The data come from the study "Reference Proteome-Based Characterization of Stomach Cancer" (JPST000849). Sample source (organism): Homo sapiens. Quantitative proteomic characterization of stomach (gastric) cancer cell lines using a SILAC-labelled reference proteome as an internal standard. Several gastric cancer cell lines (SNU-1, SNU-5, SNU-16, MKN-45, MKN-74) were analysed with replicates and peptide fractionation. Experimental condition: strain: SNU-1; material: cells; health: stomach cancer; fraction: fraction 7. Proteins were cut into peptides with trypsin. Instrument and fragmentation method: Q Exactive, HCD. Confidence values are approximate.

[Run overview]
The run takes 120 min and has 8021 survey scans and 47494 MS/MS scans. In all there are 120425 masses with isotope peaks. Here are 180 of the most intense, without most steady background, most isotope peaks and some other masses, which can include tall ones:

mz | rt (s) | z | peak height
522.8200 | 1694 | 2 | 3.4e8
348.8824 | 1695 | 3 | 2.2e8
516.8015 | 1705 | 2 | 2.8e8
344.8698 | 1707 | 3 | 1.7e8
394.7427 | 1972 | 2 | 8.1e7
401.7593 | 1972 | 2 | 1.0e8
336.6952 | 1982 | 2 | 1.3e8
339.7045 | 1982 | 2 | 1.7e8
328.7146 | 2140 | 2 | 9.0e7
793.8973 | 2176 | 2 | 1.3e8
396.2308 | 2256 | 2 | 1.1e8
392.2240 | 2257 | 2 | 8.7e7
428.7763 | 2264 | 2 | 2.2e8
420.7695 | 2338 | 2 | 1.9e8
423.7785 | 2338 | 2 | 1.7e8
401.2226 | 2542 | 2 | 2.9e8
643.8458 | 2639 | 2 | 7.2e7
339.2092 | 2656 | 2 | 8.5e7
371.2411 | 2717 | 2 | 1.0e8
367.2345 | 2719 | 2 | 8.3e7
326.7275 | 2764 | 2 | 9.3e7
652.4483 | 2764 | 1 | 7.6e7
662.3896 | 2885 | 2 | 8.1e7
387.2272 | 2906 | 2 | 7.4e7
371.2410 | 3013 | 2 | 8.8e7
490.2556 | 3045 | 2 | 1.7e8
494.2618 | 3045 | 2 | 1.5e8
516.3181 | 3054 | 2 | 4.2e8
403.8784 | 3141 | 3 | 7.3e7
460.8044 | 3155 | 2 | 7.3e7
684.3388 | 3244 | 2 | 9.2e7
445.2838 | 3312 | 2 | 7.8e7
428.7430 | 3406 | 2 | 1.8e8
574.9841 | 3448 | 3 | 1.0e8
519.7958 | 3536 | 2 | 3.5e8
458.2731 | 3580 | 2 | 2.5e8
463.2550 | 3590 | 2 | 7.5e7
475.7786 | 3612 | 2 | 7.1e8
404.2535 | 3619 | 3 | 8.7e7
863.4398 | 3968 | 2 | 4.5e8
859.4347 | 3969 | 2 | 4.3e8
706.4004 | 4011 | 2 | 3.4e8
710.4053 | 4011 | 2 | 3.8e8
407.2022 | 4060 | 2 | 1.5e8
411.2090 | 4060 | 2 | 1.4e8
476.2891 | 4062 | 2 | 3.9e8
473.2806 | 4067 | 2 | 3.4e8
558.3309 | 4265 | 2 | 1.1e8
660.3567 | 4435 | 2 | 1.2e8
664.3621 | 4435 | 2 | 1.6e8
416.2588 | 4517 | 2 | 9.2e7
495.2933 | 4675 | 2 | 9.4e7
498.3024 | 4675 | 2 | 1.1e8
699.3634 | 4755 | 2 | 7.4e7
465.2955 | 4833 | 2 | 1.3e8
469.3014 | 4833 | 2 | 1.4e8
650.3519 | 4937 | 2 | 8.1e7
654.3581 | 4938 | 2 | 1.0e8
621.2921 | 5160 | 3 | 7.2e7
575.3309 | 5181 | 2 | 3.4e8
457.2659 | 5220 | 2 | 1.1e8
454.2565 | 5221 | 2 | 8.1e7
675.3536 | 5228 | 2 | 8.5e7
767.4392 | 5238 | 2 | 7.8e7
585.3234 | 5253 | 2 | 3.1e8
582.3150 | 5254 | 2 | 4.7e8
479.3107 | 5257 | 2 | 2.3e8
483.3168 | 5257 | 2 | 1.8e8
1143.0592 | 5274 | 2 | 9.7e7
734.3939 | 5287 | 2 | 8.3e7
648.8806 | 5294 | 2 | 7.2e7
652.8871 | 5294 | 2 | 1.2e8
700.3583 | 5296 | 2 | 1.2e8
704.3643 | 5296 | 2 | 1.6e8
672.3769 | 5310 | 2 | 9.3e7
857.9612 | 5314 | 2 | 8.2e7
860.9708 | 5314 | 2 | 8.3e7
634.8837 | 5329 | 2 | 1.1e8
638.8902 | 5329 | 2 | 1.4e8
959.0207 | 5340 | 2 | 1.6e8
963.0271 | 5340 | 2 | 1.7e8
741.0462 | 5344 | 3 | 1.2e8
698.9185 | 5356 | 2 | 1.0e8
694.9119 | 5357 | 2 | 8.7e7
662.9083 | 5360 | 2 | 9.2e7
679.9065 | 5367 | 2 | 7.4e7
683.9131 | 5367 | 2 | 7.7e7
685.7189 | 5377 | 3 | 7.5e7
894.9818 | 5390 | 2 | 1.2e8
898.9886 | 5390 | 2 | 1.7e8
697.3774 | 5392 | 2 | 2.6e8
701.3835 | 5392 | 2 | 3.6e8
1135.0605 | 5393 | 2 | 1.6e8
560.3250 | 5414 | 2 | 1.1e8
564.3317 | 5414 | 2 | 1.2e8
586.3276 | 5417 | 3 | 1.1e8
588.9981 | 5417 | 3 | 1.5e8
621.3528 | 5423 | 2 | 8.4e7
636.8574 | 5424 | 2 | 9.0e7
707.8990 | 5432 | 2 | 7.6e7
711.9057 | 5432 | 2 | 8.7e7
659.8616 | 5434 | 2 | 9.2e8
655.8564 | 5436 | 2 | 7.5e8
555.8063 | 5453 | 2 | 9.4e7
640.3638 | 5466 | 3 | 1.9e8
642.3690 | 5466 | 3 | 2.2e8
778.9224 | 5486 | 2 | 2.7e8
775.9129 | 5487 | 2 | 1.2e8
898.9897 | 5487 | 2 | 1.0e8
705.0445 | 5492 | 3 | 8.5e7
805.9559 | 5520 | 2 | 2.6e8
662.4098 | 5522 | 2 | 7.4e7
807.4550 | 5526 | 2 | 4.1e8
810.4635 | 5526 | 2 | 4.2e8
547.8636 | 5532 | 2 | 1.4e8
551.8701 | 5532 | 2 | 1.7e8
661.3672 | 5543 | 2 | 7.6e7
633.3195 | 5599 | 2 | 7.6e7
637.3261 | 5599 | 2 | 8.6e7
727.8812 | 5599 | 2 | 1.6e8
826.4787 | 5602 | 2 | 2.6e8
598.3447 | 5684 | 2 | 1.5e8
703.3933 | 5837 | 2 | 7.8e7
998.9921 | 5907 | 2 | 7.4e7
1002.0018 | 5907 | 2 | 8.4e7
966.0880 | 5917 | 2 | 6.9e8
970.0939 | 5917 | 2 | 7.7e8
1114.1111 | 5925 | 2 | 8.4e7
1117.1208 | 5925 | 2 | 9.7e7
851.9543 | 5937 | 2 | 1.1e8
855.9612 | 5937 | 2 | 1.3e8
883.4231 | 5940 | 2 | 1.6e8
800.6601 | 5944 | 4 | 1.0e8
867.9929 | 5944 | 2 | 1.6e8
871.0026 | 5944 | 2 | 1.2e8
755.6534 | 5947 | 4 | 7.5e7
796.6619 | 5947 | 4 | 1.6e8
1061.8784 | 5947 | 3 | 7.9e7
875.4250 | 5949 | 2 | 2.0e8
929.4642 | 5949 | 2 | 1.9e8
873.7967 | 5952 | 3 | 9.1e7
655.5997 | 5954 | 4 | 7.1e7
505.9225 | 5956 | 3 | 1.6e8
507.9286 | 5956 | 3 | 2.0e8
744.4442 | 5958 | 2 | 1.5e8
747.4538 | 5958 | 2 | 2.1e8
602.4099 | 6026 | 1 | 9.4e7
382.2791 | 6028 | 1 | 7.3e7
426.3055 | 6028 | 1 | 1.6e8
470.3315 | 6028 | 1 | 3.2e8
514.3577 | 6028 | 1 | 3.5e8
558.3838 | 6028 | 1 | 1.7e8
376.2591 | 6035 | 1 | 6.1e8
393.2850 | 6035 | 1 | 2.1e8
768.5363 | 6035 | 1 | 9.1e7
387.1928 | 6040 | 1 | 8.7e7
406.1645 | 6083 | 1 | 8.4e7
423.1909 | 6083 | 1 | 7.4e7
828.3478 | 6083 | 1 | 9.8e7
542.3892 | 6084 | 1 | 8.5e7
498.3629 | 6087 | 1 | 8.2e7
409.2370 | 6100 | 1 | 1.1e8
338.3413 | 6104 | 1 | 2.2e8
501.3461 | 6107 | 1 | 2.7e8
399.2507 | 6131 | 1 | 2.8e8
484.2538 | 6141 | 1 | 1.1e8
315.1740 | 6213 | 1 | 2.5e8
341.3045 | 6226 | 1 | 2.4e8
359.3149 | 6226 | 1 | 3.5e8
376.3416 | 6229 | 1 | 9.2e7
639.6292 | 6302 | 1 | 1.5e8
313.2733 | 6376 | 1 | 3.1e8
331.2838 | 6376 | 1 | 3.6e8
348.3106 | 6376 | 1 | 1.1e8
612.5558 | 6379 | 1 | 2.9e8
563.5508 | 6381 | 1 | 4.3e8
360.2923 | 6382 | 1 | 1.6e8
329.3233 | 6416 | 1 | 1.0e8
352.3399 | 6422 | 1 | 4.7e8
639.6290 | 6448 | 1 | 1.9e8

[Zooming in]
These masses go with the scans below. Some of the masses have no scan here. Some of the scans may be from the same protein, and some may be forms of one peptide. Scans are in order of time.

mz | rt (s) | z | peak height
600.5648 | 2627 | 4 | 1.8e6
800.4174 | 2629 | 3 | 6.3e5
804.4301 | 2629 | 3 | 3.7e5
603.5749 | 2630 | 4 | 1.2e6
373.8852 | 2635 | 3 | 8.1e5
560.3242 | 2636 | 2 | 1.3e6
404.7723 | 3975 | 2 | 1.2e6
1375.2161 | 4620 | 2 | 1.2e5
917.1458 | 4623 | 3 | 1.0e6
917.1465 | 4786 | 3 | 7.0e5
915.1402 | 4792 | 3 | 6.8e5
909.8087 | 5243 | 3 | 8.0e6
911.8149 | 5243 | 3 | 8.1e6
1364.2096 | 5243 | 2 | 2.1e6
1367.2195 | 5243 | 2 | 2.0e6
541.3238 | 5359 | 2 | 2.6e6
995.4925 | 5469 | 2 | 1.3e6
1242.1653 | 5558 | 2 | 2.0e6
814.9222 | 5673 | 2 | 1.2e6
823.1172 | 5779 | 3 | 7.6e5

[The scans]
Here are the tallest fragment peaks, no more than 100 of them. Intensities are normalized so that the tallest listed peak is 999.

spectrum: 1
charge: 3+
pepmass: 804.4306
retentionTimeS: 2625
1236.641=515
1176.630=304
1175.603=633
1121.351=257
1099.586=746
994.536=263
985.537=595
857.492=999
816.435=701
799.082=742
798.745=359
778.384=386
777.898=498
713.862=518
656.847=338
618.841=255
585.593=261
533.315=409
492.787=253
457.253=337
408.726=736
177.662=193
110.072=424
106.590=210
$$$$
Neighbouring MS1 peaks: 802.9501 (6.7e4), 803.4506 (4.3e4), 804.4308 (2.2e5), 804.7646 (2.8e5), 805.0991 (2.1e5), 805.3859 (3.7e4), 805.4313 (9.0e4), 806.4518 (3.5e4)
Candidate: R[Label:13C(6)]PAGSVQNPVYHNQPLNPAPSR[Label:13C(6)] 90%
From: Epidermal growth factor receptor (EGFR, P00533)
Interpreted peaks:
  110.072 immonium H
  408.726 b8++
  457.253 b9++
  533.315 y5
  618.841 y11++
  656.847 b12++
  713.862 b13++
  777.898 b14++
  798.745 p-NH3+++
  799.082 p-NH3+++ isotope
  816.435 b8
  857.492 y8
  985.537 y9
  994.536 b10-H2O
  1099.586 y10
  1175.603 b11
  1236.641 y11

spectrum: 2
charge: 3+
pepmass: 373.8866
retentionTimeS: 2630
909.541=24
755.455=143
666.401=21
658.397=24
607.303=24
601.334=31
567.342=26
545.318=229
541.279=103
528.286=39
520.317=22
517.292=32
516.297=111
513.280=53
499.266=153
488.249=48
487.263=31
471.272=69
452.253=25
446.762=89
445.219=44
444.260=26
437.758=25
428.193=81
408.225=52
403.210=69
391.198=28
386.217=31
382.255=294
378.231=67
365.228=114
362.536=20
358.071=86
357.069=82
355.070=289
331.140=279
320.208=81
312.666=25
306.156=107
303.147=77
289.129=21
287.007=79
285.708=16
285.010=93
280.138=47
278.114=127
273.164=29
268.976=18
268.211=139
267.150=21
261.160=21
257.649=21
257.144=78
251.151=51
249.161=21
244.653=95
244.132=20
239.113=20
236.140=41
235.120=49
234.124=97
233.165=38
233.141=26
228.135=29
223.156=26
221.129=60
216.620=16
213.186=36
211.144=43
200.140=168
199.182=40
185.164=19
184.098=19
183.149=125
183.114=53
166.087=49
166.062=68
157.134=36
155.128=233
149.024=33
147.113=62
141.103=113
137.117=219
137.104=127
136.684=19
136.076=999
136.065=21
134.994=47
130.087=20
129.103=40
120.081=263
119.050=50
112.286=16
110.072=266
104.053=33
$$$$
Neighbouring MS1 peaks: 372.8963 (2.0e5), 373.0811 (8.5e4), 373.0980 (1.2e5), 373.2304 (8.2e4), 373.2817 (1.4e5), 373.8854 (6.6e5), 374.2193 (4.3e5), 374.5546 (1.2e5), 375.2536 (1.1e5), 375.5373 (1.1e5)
Candidate: NIHPIYNIK[Label:13C(6)15N(2)] 99%
From: KRR1 small subunit processome component homolog (KRR1, Q13601)
Interpreted peaks:
  110.072 immonium H
  136.076 immonium Y
  137.117 y1-H2O
  155.128 y1
  183.114 y3-NH3++
  200.140 a2
  228.135 b2
  268.211 y2
  273.164 y4++
  365.228 y3-NH3
  378.231 y6++
  382.255 y3
  391.198 internal-IYN
  445.219 b4-NH3
  446.762 y7++
  488.249 internal-PIYN
  528.286 y4-NH3
  545.318 y4
  601.334 internal-PIYNI
  658.397 y5
  755.455 y6

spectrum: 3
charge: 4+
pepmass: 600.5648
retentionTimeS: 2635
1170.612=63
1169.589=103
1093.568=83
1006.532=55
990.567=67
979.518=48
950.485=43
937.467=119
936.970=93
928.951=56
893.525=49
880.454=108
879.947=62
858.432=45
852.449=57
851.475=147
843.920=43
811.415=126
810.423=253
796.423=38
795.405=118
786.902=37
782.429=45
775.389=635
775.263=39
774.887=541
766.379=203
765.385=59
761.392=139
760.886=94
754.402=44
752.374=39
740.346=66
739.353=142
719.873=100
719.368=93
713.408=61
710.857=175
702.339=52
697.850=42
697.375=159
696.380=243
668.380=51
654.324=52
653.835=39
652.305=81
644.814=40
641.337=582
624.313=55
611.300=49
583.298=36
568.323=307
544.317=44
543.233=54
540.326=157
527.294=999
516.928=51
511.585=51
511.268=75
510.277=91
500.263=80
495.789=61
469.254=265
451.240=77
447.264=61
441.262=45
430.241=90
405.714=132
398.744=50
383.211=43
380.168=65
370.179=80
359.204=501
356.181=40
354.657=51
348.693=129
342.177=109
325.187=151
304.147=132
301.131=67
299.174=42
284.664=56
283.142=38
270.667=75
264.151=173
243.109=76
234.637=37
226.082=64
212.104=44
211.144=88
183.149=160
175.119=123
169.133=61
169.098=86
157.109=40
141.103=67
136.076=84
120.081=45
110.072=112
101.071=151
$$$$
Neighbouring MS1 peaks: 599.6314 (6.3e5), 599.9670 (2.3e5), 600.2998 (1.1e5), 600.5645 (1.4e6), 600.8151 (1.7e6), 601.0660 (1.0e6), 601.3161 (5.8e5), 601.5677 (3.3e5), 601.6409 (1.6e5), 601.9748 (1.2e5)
Candidate: RPAGSVQNPVYHNQPLNPAPSR 99%
From: Epidermal growth factor receptor (EGFR, P00533)
Interpreted peaks:
  101.071 immonium Q
  110.072 immonium H
  136.076 immonium Y
  141.103 internal-PA-CO
  157.109 y1-H2O
  169.098 internal-PA
  175.119 y1
  183.149 internal-PL-CO
  211.144 internal-PL
  212.104 internal-NP
  243.109 internal-QN
  264.151 y5++
  283.142 internal-NPA
  284.664 b6++
  301.131 internal-YH
  325.187 internal-PLN
  342.177 y3-NH3
  348.693 b7++
  359.204 y3
  380.168 internal-HNQ
  405.714 b8++
  430.241 y4
  451.240 b5-H2O
  469.254 b5
  516.928 b14+++
  527.294 y5
  540.326 a6
  543.233 internal-YHNQ
  568.323 b6
  624.313 y6-NH3
  641.337 y6
  653.835 b12++
  668.380 a7
  696.380 b7
  702.339 b13-NH3++
  710.857 b13++
  739.353 internal-PVYHNQ
  766.379 b14-NH3++
  774.887 b14++
  775.389 b14++ isotope
  782.429 a8
  786.902 y14-NH3++
  795.405 y14++
  810.423 b8
  843.920 y15-NH3++
  851.475 y8
  879.947 b16++
  880.454 b16++ isotope
  936.970 b17++
  937.467 b17++ isotope
  1006.532 b10
  1093.568 y10

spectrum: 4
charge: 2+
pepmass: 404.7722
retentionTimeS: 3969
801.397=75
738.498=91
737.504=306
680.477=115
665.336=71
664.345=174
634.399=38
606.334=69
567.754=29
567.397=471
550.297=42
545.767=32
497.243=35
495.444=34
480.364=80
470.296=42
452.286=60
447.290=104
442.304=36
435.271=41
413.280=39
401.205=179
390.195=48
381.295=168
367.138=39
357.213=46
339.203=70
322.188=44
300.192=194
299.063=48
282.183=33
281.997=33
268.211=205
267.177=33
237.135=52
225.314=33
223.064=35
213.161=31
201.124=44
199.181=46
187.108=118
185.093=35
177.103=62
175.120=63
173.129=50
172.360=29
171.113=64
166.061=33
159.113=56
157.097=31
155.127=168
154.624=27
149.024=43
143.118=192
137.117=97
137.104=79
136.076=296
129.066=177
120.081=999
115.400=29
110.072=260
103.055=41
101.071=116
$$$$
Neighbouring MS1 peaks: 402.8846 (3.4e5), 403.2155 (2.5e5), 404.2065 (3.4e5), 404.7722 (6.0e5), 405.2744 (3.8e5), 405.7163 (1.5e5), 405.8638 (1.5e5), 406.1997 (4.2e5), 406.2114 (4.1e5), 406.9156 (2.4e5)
Candidate: AGLSVLLK[Label:13C(6)15N(2)] 99%
From: GPI-anchor transamidase component PIGT (PIGT, Q969N2)
Interpreted peaks:
  101.071 a2
  129.066 b2
  137.117 y1-H2O
  155.127 y1
  268.211 y2
  282.183 internal-LSV-H2O
  300.192 internal-LSV
  357.213 internal-GLSV
  381.295 y3
  480.364 y4
  567.397 y5
  680.477 y6
  737.504 y7

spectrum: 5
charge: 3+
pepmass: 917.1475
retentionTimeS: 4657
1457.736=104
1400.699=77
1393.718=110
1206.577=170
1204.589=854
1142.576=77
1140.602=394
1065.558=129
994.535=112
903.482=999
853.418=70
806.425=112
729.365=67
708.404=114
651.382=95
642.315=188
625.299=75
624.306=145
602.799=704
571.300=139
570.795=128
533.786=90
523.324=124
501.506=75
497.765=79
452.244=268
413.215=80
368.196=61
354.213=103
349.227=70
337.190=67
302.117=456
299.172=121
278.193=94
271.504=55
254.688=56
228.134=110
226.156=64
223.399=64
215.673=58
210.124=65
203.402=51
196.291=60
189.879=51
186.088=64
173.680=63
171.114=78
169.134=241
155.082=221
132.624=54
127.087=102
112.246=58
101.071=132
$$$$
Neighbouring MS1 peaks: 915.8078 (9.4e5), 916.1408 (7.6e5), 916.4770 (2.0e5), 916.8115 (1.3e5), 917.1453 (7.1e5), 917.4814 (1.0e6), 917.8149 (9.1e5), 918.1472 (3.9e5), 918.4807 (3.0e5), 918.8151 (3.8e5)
Candidate: AVQGGGATPVVGAVQGPVPGM[Oxidation]PPMTQAPR[Label:13C(6)] 98%
From: U1 small nuclear ribonucleoprotein A (SNRPA, P09012)
Interpreted peaks:
  101.071 immonium Q
  127.087 internal-GP-CO
  155.082 internal-GP
  171.114 b2
  186.088 internal-QG
  228.134 internal-VQ
  278.193 y2
  299.172 b3
  302.117 internal-PGM[Oxidation]
  349.227 y3
  413.215 b5
  452.244 y8++
  523.324 internal-PVVGAV
  602.799 y11++
  624.306 b8-H2O
  625.299 b8-NH3
  642.315 b8
  729.365 y14++
  806.425 y7
  903.482 y8
  994.535 b12
  1065.558 b13
  1140.602 y23++
  1204.589 y11
  1400.699 y13
  1457.736 y14

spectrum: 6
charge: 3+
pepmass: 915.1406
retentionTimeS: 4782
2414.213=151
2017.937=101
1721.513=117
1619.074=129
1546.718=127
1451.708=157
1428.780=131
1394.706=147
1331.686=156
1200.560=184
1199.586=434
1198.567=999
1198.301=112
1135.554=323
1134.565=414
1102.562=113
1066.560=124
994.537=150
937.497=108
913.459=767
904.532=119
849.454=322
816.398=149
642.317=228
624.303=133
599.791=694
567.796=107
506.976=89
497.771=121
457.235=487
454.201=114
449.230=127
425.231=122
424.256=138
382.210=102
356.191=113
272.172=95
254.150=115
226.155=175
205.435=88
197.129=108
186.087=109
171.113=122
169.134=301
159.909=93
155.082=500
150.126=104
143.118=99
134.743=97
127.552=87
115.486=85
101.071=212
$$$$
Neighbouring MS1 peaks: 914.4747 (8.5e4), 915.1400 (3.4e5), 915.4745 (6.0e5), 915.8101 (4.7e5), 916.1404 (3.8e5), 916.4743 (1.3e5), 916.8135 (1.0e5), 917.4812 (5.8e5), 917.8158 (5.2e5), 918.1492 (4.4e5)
Compared with scan 5, this peptide measures about 6.02 Da lighter. Shared peaks include scan 5's b2, b8 and b12. Moved by the same mass, divided by the ion's charge: that scan's y2 to 272.172, y11 to 1198.567, y11++ to 599.791, y13 to 1394.706, y14 to 1451.708.
Candidate: AVQGGGATPVVGAVQGPVPGMPPM[Oxidation]TQAPR 90%
From: U1 small nuclear ribonucleoprotein A (SNRPA, P09012)
Interpreted peaks:
  101.071 immonium Q
  143.118 a2
  155.082 internal-GP
  169.134 internal-PV-CO
  171.113 b2
  186.087 internal-QG
  197.129 internal-PV
  254.150 internal-GPV
  272.172 y2
  356.191 b4
  382.210 internal-VQGP
  424.256 internal-PVVGA
  425.231 y8-CH4SO++
  457.235 y8++
  599.791 y11++
  624.303 b8-H2O
  642.317 b8
  816.398 y7
  849.454 y8-CH4SO
  913.459 y8
  937.497 b11
  994.537 b12
  1134.565 y11-CH4SO
  1198.567 y11
  1331.686 b16-H2O
  1394.706 y13
  1428.780 b17-H2O
  1451.708 y14

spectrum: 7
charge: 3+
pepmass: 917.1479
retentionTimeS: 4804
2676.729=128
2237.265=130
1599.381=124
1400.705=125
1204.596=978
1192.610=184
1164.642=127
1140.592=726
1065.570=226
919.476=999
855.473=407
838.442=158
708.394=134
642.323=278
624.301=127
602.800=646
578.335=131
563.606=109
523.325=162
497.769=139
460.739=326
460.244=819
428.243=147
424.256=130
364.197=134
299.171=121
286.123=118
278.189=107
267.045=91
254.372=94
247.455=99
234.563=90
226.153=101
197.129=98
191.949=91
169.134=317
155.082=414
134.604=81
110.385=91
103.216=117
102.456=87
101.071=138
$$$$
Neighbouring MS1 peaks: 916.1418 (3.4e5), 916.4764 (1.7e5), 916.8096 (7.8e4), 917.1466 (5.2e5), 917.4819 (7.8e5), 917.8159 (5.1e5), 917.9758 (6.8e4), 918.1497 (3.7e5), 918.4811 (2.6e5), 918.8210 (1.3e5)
The same precursor as scan 5, but 2 min later. A modification may sit on another residue here, which would move the fragments between the two sites. Recurring here: that scan's b3, b8, b13, y2, y11, y11++, y13 and y23++.
Candidate: AVQGGGATPVVGAVQGPVPGMPPM[Oxidation]TQAPR[Label:13C(6)] 90%
From: U1 small nuclear ribonucleoprotein A (SNRPA, P09012)
Interpreted peaks:
  101.071 immonium Q
  155.082 internal-GP
  169.134 internal-PV-CO
  197.129 internal-PV
  278.189 y2
  286.123 internal-PGM
  299.171 b3
  424.256 internal-PVVGA
  428.243 y8-CH4SO++
  460.244 y8++
  523.325 internal-PVVGAV
  578.335 y5
  602.800 y11++
  624.301 b8-H2O
  642.323 b8
  838.442 b10
  855.473 y8-CH4SO
  919.476 y8
  1065.570 b13
  1140.592 y23++
  1164.642 b14
  1204.596 y11
  1400.705 y13

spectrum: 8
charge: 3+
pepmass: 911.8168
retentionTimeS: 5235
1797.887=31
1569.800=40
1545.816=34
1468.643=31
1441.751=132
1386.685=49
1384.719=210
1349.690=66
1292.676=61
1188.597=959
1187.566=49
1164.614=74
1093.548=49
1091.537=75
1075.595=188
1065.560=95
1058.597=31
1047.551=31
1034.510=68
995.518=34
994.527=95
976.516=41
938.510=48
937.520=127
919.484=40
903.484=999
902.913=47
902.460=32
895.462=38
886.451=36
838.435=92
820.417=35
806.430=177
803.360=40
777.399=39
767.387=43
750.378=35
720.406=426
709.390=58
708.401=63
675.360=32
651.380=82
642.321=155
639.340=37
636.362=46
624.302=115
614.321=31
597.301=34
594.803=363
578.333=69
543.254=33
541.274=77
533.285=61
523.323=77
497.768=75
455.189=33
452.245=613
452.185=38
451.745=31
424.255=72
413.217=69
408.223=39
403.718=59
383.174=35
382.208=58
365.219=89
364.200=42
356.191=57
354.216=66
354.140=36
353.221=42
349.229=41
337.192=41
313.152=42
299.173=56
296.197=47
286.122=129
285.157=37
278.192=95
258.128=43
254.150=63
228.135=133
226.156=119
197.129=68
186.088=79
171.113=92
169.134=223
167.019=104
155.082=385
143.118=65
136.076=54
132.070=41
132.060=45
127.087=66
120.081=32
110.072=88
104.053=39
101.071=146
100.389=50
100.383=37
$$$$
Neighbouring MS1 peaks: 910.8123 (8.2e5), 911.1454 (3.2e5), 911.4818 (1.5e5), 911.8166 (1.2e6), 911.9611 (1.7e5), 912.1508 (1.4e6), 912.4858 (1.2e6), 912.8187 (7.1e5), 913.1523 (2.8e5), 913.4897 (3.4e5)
Compared with scan 5, the neutral mass is about 15.99 Da lighter. Recurring here: scan 5's b8, b12, b13, y2, y3, y7, y8 and y8++. Moved by the same mass, divided by the ion's charge: scan 5's y11 to 1188.597, y11++ to 594.803, y13 to 1384.719, y14 to 1441.751.
Candidate: AVQGGGATPVVGAVQGPVPGMPPMTQAPR[Label:13C(6)] 99%
From: U1 small nuclear ribonucleoprotein A (SNRPA, P09012)
Interpreted peaks:
  101.071 immonium Q
  104.053 immonium M
  127.087 internal-GP-CO
  143.118 a2
  155.082 internal-GP
  169.134 internal-PV-CO
  171.113 b2
  186.088 internal-QG
  197.129 internal-PV
  228.135 internal-VQ
  254.150 internal-GPV
  278.192 y2
  285.157 internal-VQG
  286.122 internal-PGM
  296.197 internal-PVV
  299.173 b3
  349.229 y3
  353.221 internal-PVVG
  356.191 b4
  382.208 internal-VQGP
  383.174 internal-PGMP
  403.718 y7++
  413.217 b5
  424.255 internal-PVVGA
  452.245 y8++
  523.323 internal-PVVGAV
  541.274 b7
  578.333 y5
  594.803 y11++
  624.302 b8-H2O
  642.321 b8
  806.430 y7
  820.417 b10-H2O
  838.435 b10
  886.451 y8-NH3
  903.484 y8
  919.484 b11-H2O
  937.520 b11
  976.516 b12-H2O
  994.527 b12
  1034.510 y9
  1047.551 b13-H2O
  1065.560 b13
  1091.537 y10
  1188.597 y11
  1292.676 b15
  1349.690 b16
  1384.719 y13
  1441.751 y14
  1545.816 b18
  1569.800 y15

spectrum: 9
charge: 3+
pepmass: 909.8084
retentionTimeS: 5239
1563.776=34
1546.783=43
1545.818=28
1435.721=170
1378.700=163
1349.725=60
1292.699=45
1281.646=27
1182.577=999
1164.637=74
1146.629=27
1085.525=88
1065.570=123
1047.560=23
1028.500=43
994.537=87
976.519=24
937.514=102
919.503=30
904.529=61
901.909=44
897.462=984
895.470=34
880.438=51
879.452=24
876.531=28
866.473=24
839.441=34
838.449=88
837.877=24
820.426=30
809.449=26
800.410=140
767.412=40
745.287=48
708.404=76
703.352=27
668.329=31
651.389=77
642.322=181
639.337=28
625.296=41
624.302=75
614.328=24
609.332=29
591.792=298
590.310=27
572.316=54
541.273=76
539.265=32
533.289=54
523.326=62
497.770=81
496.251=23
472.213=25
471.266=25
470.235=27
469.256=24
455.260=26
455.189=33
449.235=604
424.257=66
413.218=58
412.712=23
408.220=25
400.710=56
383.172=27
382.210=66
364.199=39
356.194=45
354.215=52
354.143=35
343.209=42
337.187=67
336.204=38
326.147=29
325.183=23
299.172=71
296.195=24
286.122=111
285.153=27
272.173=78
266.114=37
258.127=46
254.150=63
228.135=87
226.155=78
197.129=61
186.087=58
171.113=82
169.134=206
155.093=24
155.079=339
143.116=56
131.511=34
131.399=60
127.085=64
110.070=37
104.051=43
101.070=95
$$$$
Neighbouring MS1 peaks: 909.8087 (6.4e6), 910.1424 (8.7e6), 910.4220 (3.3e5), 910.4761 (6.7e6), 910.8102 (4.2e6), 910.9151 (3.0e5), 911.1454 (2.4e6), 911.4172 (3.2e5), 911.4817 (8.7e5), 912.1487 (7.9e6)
Relative to scan 8, the neutral mass is about 6.03 Da lighter. Shared peaks include scan 8's b5, b7, b8, b10, b11, b12, b13 and b15. Shifted by that mass, divided by the ion's charge: scan 8's y2 to 272.173, y3 to 343.209, y5 to 572.316, y7 to 800.410, y7++ to 400.710.
Candidate: AVQGGGATPVVGAVQGPVPGMPPMTQAPR 99%
From: U1 small nuclear ribonucleoprotein A (SNRPA, P09012)
Interpreted peaks:
  101.070 immonium Q
  104.051 immonium M
  143.116 a2
  169.134 internal-PV-CO
  171.113 b2
  186.087 internal-QG
  197.129 internal-PV
  228.135 internal-VQ
  254.150 internal-GPV
  272.173 y2
  286.122 internal-PGM
  296.195 internal-PVV
  299.172 b3
  343.209 y3
  356.194 b4
  382.210 internal-VQGP
  400.710 y7++
  413.218 b5
  424.257 internal-PVVGA
  449.235 y8++
  470.235 b6
  471.266 y4
  523.326 internal-PVVGAV
  541.273 b7
  572.316 y5
  591.792 y11++
  614.328 a8
  625.296 b8-NH3
  642.322 b8
  703.352 y6
  800.410 y7
  820.426 b10-H2O
  838.449 b10
  879.452 y8-H2O
  880.438 y8-NH3
  897.462 y8
  919.503 b11-H2O
  937.514 b11
  976.519 b12-H2O
  994.537 b12
  1028.500 y9
  1047.560 b13-H2O
  1065.570 b13
  1085.525 y10
  1146.629 b14-H2O
  1164.637 b14
  1182.577 y11
  1281.646 y12
  1292.699 b15
  1349.725 b16
  1378.700 y13
  1435.721 y14
  1563.776 y15

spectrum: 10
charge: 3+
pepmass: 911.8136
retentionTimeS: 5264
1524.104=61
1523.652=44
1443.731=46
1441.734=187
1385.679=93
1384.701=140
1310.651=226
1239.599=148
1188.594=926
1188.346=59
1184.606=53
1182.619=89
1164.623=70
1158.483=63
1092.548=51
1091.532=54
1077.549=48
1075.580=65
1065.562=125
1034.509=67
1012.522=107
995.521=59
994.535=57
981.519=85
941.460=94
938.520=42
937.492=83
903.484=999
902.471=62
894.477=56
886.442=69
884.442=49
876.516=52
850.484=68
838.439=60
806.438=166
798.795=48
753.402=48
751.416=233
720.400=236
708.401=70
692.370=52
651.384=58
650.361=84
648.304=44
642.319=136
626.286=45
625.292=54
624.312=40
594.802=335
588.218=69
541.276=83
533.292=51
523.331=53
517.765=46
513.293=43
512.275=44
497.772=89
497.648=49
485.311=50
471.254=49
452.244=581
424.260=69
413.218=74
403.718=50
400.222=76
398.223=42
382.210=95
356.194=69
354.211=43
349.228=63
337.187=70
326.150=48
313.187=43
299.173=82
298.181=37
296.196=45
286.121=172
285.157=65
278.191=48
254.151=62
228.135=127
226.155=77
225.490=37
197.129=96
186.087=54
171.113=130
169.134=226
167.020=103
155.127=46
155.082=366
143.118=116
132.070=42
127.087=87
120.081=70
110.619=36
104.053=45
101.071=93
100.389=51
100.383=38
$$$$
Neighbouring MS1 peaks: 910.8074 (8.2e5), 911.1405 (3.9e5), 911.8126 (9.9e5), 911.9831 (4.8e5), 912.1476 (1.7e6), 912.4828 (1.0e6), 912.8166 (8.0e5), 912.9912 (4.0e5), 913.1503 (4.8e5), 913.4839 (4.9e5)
The same precursor as scan 8 and at about the same time. Recurring here: scan 8's y8, y8++, y9, y10, y11, y11++, y13 and y14.
Candidate: AVQGGGATPVVGAVQGPVPGMPPMTQAPR[Label:13C(6)] 99%
From: U1 small nuclear ribonucleoprotein A (SNRPA, P09012)
Interpreted peaks:
  101.071 immonium Q
  104.053 immonium M
  127.087 internal-GP-CO
  143.118 a2
  155.082 internal-GP
  169.134 internal-PV-CO
  171.113 b2
  186.087 internal-QG
  197.129 internal-PV
  228.135 internal-VQ
  254.151 internal-GPV
  278.191 y2
  285.157 internal-VQG
  286.121 internal-PGM
  296.196 internal-PVV
  299.173 b3
  349.228 y3
  356.194 b4
  382.210 internal-VQGP
  403.718 y7++
  413.218 b5
  452.244 y8++
  517.765 y9++
  541.276 b7
  594.802 y11++
  624.312 b8-H2O
  625.292 b8-NH3
  642.319 b8
  806.438 y7
  838.439 b10
  886.442 y8-NH3
  903.484 y8
  937.492 b11
  994.535 b12
  1034.509 y9
  1065.562 b13
  1091.532 y10
  1164.623 b14
  1188.594 y11
  1384.701 y13
  1441.734 y14

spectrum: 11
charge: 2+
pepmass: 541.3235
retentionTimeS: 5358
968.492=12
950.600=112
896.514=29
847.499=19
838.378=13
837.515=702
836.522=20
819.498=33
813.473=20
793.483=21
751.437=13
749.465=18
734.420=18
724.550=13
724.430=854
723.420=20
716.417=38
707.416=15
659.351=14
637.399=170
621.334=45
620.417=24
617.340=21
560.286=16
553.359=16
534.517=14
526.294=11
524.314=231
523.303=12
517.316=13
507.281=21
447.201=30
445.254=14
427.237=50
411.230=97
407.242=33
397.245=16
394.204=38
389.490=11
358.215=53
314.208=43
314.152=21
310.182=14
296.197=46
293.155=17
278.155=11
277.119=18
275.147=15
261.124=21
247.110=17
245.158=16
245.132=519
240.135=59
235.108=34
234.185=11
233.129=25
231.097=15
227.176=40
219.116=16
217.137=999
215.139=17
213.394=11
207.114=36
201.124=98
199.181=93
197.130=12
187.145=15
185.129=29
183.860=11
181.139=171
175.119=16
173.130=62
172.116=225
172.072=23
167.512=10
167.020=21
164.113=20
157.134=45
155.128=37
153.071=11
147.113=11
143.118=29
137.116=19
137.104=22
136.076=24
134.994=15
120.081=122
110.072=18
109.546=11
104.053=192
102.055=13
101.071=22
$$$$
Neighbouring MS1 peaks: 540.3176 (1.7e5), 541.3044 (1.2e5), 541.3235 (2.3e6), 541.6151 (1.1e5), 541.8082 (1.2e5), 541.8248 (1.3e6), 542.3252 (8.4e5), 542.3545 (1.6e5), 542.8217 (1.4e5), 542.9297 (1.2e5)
Candidate: MLISILTER[Label:13C(6)] 99%
From: Annexin A3 (ANXA3, P12429)
Interpreted peaks:
  102.055 immonium E
  104.053 immonium M
  164.113 y1-NH3
  173.130 internal-IS-CO
  181.139 y1
  187.145 internal-LT-CO
  197.130 internal-LT-H2O
  199.181 internal-LI-CO
  201.124 internal-IS
  215.139 internal-LT
  217.137 a2
  227.176 internal-LI
  231.097 internal-TE
  245.132 b2
  293.155 y2-NH3
  296.197 internal-LIS-H2O
  310.182 y2
  314.208 internal-LIS
  358.215 b3
  394.204 y3-NH3
  411.230 y3
  427.237 b4-H2O
  524.314 y4
  637.399 y5
  724.430 y6
  819.498 y7-H2O
  837.515 y7
  950.600 y8

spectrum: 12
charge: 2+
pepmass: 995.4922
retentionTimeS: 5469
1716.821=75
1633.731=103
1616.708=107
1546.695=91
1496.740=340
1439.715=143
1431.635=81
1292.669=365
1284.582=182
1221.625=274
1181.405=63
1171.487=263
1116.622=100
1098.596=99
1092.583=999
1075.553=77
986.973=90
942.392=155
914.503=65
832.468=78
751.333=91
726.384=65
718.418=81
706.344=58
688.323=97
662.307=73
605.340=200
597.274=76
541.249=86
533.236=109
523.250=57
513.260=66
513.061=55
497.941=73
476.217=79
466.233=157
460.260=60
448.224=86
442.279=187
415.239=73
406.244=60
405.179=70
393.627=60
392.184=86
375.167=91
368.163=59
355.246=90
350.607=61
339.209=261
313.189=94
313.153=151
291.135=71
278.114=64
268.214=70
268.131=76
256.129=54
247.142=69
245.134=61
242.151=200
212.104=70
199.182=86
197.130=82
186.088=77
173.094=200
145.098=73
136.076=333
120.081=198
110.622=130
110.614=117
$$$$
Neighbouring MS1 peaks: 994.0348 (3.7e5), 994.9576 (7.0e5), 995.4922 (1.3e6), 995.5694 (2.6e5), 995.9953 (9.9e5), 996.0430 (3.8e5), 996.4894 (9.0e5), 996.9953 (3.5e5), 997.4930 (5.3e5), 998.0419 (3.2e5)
Candidate: TATGYGFAEPYNLYSSLK[Label:13C(6)15N(2)] 99%
From: Phosphatidylinositol 3-kinase regulatory subunit alpha (PIK3R1, P27986)
Interpreted peaks:
  120.081 immonium F
  136.076 immonium Y
  145.098 a2
  173.094 b2
  256.129 b3-H2O
  268.214 y2
  278.114 internal-YN
  313.153 b4-H2O
  355.246 y3
  368.163 internal-YGF
  375.167 internal-PYN
  405.179 internal-GFAE
  442.279 y4
  476.217 b5-H2O
  533.236 b6-H2O
  605.340 y5
  718.418 y6
  751.333 b8-H2O
  832.468 y7
  986.973 p-NH3++
  1075.553 y9-NH3
  1092.583 y9
  1221.625 y10
  1292.669 y11
  1439.715 y12
  1496.740 y13
  1716.821 y15

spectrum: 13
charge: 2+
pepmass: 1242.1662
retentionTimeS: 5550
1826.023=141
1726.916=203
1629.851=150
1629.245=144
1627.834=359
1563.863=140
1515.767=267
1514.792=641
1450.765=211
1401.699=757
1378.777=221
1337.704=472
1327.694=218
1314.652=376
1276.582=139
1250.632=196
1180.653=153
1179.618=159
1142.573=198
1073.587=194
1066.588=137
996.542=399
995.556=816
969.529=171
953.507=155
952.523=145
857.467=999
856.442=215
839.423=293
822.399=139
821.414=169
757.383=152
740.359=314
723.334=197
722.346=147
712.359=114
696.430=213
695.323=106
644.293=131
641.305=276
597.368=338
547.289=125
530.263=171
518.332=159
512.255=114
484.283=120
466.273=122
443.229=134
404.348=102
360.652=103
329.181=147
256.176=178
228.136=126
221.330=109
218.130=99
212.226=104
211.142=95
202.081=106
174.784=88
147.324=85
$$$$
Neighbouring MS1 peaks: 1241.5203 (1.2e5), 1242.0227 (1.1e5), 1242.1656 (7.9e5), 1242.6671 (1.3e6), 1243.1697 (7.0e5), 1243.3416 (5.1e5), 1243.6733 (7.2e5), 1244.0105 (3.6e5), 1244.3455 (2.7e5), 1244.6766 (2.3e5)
Candidate: LNSNTQVVLLSATM[Oxidation]PSDVLEVTK[Label:13C(6)15N(2)] 99%
From: Eukaryotic initiation factor 4A-I (EIF4A1, P60842)
Interpreted peaks:
  202.081 internal-NS
  228.136 b2
  256.176 y2
  329.181 internal-TQV
  466.273 y4-H2O
  484.283 y4
  512.255 b5-H2O
  530.263 b5
  597.368 y5
  696.430 y6
  740.359 b7-NH3
  757.383 b7
  839.423 b8-NH3
  856.442 b8
  952.523 b9-NH3
  969.529 b9
  995.556 y9
  1142.573 y10
  1314.652 y12
  1337.704 y13-CH4SO
  1401.699 y13
  1514.792 y14
  1563.863 y15-CH4SO
  1726.916 y16
  1826.023 y17

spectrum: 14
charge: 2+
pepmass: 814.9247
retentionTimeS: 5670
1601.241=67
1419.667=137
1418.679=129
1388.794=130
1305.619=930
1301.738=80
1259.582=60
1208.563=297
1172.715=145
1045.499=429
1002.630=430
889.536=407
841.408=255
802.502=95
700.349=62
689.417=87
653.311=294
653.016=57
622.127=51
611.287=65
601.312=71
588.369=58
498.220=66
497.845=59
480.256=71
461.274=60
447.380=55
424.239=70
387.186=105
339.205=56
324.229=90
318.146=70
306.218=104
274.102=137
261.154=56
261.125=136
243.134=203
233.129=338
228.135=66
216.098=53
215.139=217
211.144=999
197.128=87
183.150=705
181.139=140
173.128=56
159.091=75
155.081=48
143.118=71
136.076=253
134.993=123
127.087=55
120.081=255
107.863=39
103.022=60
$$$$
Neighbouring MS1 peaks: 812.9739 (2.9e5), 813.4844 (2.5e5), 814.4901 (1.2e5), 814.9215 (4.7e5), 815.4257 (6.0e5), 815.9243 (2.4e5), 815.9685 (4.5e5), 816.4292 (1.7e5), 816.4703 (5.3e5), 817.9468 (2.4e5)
Candidate: LPLPYGFSAMQGWR[Label:13C(6)] 99%
From: Protein phosphatase 1G (PPM1G, O15355)
Interpreted peaks:
  120.081 immonium F
  136.076 immonium Y
  159.091 immonium W
  181.139 y1
  183.150 a2
  211.144 b2
  233.129 internal-PY-CO
  261.125 internal-PY
  306.218 b3-H2O
  318.146 internal-PYG
  324.229 b3
  424.239 y3
  653.311 y11++
  841.408 y7
  1045.499 y9
  1208.563 y10
  1305.619 y11

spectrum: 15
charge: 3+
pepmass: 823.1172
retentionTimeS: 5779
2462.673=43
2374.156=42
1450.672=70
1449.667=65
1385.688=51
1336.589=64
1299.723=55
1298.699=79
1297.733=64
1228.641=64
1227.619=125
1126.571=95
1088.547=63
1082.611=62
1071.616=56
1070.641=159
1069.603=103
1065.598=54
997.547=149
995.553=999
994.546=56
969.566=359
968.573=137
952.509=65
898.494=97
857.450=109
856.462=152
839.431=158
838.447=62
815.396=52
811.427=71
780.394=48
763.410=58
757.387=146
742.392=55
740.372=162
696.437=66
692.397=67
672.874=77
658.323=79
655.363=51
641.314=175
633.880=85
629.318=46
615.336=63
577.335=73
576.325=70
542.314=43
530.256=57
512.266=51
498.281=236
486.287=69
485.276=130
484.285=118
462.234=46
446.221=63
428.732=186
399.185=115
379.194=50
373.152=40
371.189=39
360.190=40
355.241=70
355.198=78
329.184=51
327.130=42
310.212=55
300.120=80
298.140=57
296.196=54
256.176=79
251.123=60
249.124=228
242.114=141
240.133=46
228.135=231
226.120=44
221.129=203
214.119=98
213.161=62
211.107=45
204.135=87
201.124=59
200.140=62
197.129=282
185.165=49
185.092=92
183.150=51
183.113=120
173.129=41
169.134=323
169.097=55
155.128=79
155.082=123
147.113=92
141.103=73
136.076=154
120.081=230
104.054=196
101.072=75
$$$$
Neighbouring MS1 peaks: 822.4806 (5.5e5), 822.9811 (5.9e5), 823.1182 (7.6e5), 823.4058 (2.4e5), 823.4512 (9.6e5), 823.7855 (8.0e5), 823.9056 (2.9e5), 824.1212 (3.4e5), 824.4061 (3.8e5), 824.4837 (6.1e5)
Relative to scan 13, this peptide measures about 15.99 Da lighter. Shared peaks include scan 13's b2, b5, b7, b8, y2, y4, y6 and y9. Shifted by that mass: scan 13's y10 to 1126.571, y13 to 1385.688.
Candidate: LNSNTQVVLLSATMPSDVLEVTK[Label:13C(6)15N(2)] 90%
From: Eukaryotic initiation factor 4A-I (EIF4A1, P60842)
Interpreted peaks:
  101.072 immonium Q
  104.054 immonium M
  155.128 y1
  200.140 a2
  211.107 b2-NH3
  228.135 b2
  256.176 y2
  298.140 b3-NH3
  300.120 internal-PSD
  329.184 internal-TQV
  355.241 y3
  399.185 internal-PSDV
  484.285 y4
  498.281 y9++
  530.256 b5
  641.314 internal-PSDVLE
  658.323 b6
  696.437 y6
  757.387 b7
  838.447 b8-H2O
  839.431 b8-NH3
  856.462 b8
  898.494 y8
  952.509 b9-NH3
  995.553 y9
  1065.598 b10-NH3
  1082.611 b10
  1126.571 y10
  1227.619 y11
  1298.699 y12
  1385.688 y13

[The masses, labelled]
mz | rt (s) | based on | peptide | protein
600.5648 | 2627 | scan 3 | RPAGSVQNPVYHNQPLNPAPSR | EGFR
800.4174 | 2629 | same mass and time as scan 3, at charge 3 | RPAGSVQNPVYHNQPLNPAPSR | EGFR
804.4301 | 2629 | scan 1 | R[Label:13C(6)]PAGSVQNPVYHNQPLNPAPSR[Label:13C(6)] | EGFR
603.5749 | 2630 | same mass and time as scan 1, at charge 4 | R[Label:13C(6)]PAGSVQNPVYHNQPLNPAPSR[Label:13C(6)] | EGFR
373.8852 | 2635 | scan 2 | NIHPIYNIK[Label:13C(6)15N(2)] | KRR1
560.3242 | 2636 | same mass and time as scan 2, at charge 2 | NIHPIYNIK[Label:13C(6)15N(2)] | KRR1
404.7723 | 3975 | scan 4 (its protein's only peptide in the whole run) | AGLSVLLK[Label:13C(6)15N(2)] | PIGT (rests on one peptide)
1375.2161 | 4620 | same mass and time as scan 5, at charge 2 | AVQGGGATPVVGAVQGPVPGM[Oxidation]PPMTQAPR[Label:13C(6)] | SNRPA
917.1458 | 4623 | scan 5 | AVQGGGATPVVGAVQGPVPGM[Oxidation]PPMTQAPR[Label:13C(6)] | SNRPA
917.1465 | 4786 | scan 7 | AVQGGGATPVVGAVQGPVPGMPPM[Oxidation]TQAPR[Label:13C(6)] | SNRPA
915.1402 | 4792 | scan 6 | AVQGGGATPVVGAVQGPVPGMPPM[Oxidation]TQAPR | SNRPA
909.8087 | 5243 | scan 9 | AVQGGGATPVVGAVQGPVPGMPPMTQAPR | SNRPA
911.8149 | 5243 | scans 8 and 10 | AVQGGGATPVVGAVQGPVPGMPPMTQAPR[Label:13C(6)] | SNRPA
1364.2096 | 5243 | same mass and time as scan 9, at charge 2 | AVQGGGATPVVGAVQGPVPGMPPMTQAPR | SNRPA
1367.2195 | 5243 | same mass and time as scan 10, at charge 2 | AVQGGGATPVVGAVQGPVPGMPPMTQAPR[Label:13C(6)] | SNRPA
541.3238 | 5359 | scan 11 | MLISILTER[Label:13C(6)] | ANXA3
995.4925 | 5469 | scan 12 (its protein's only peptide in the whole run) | TATGYGFAEPYNLYSSLK[Label:13C(6)15N(2)] | PIK3R1 (rests on one peptide)
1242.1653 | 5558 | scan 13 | LNSNTQVVLLSATM[Oxidation]PSDVLEVTK[Label:13C(6)15N(2)] | EIF4A1
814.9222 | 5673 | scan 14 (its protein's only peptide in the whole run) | LPLPYGFSAMQGWR[Label:13C(6)] | PPM1G (rests on one peptide)
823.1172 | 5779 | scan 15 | LNSNTQVVLLSATMPSDVLEVTK[Label:13C(6)15N(2)] | EIF4A1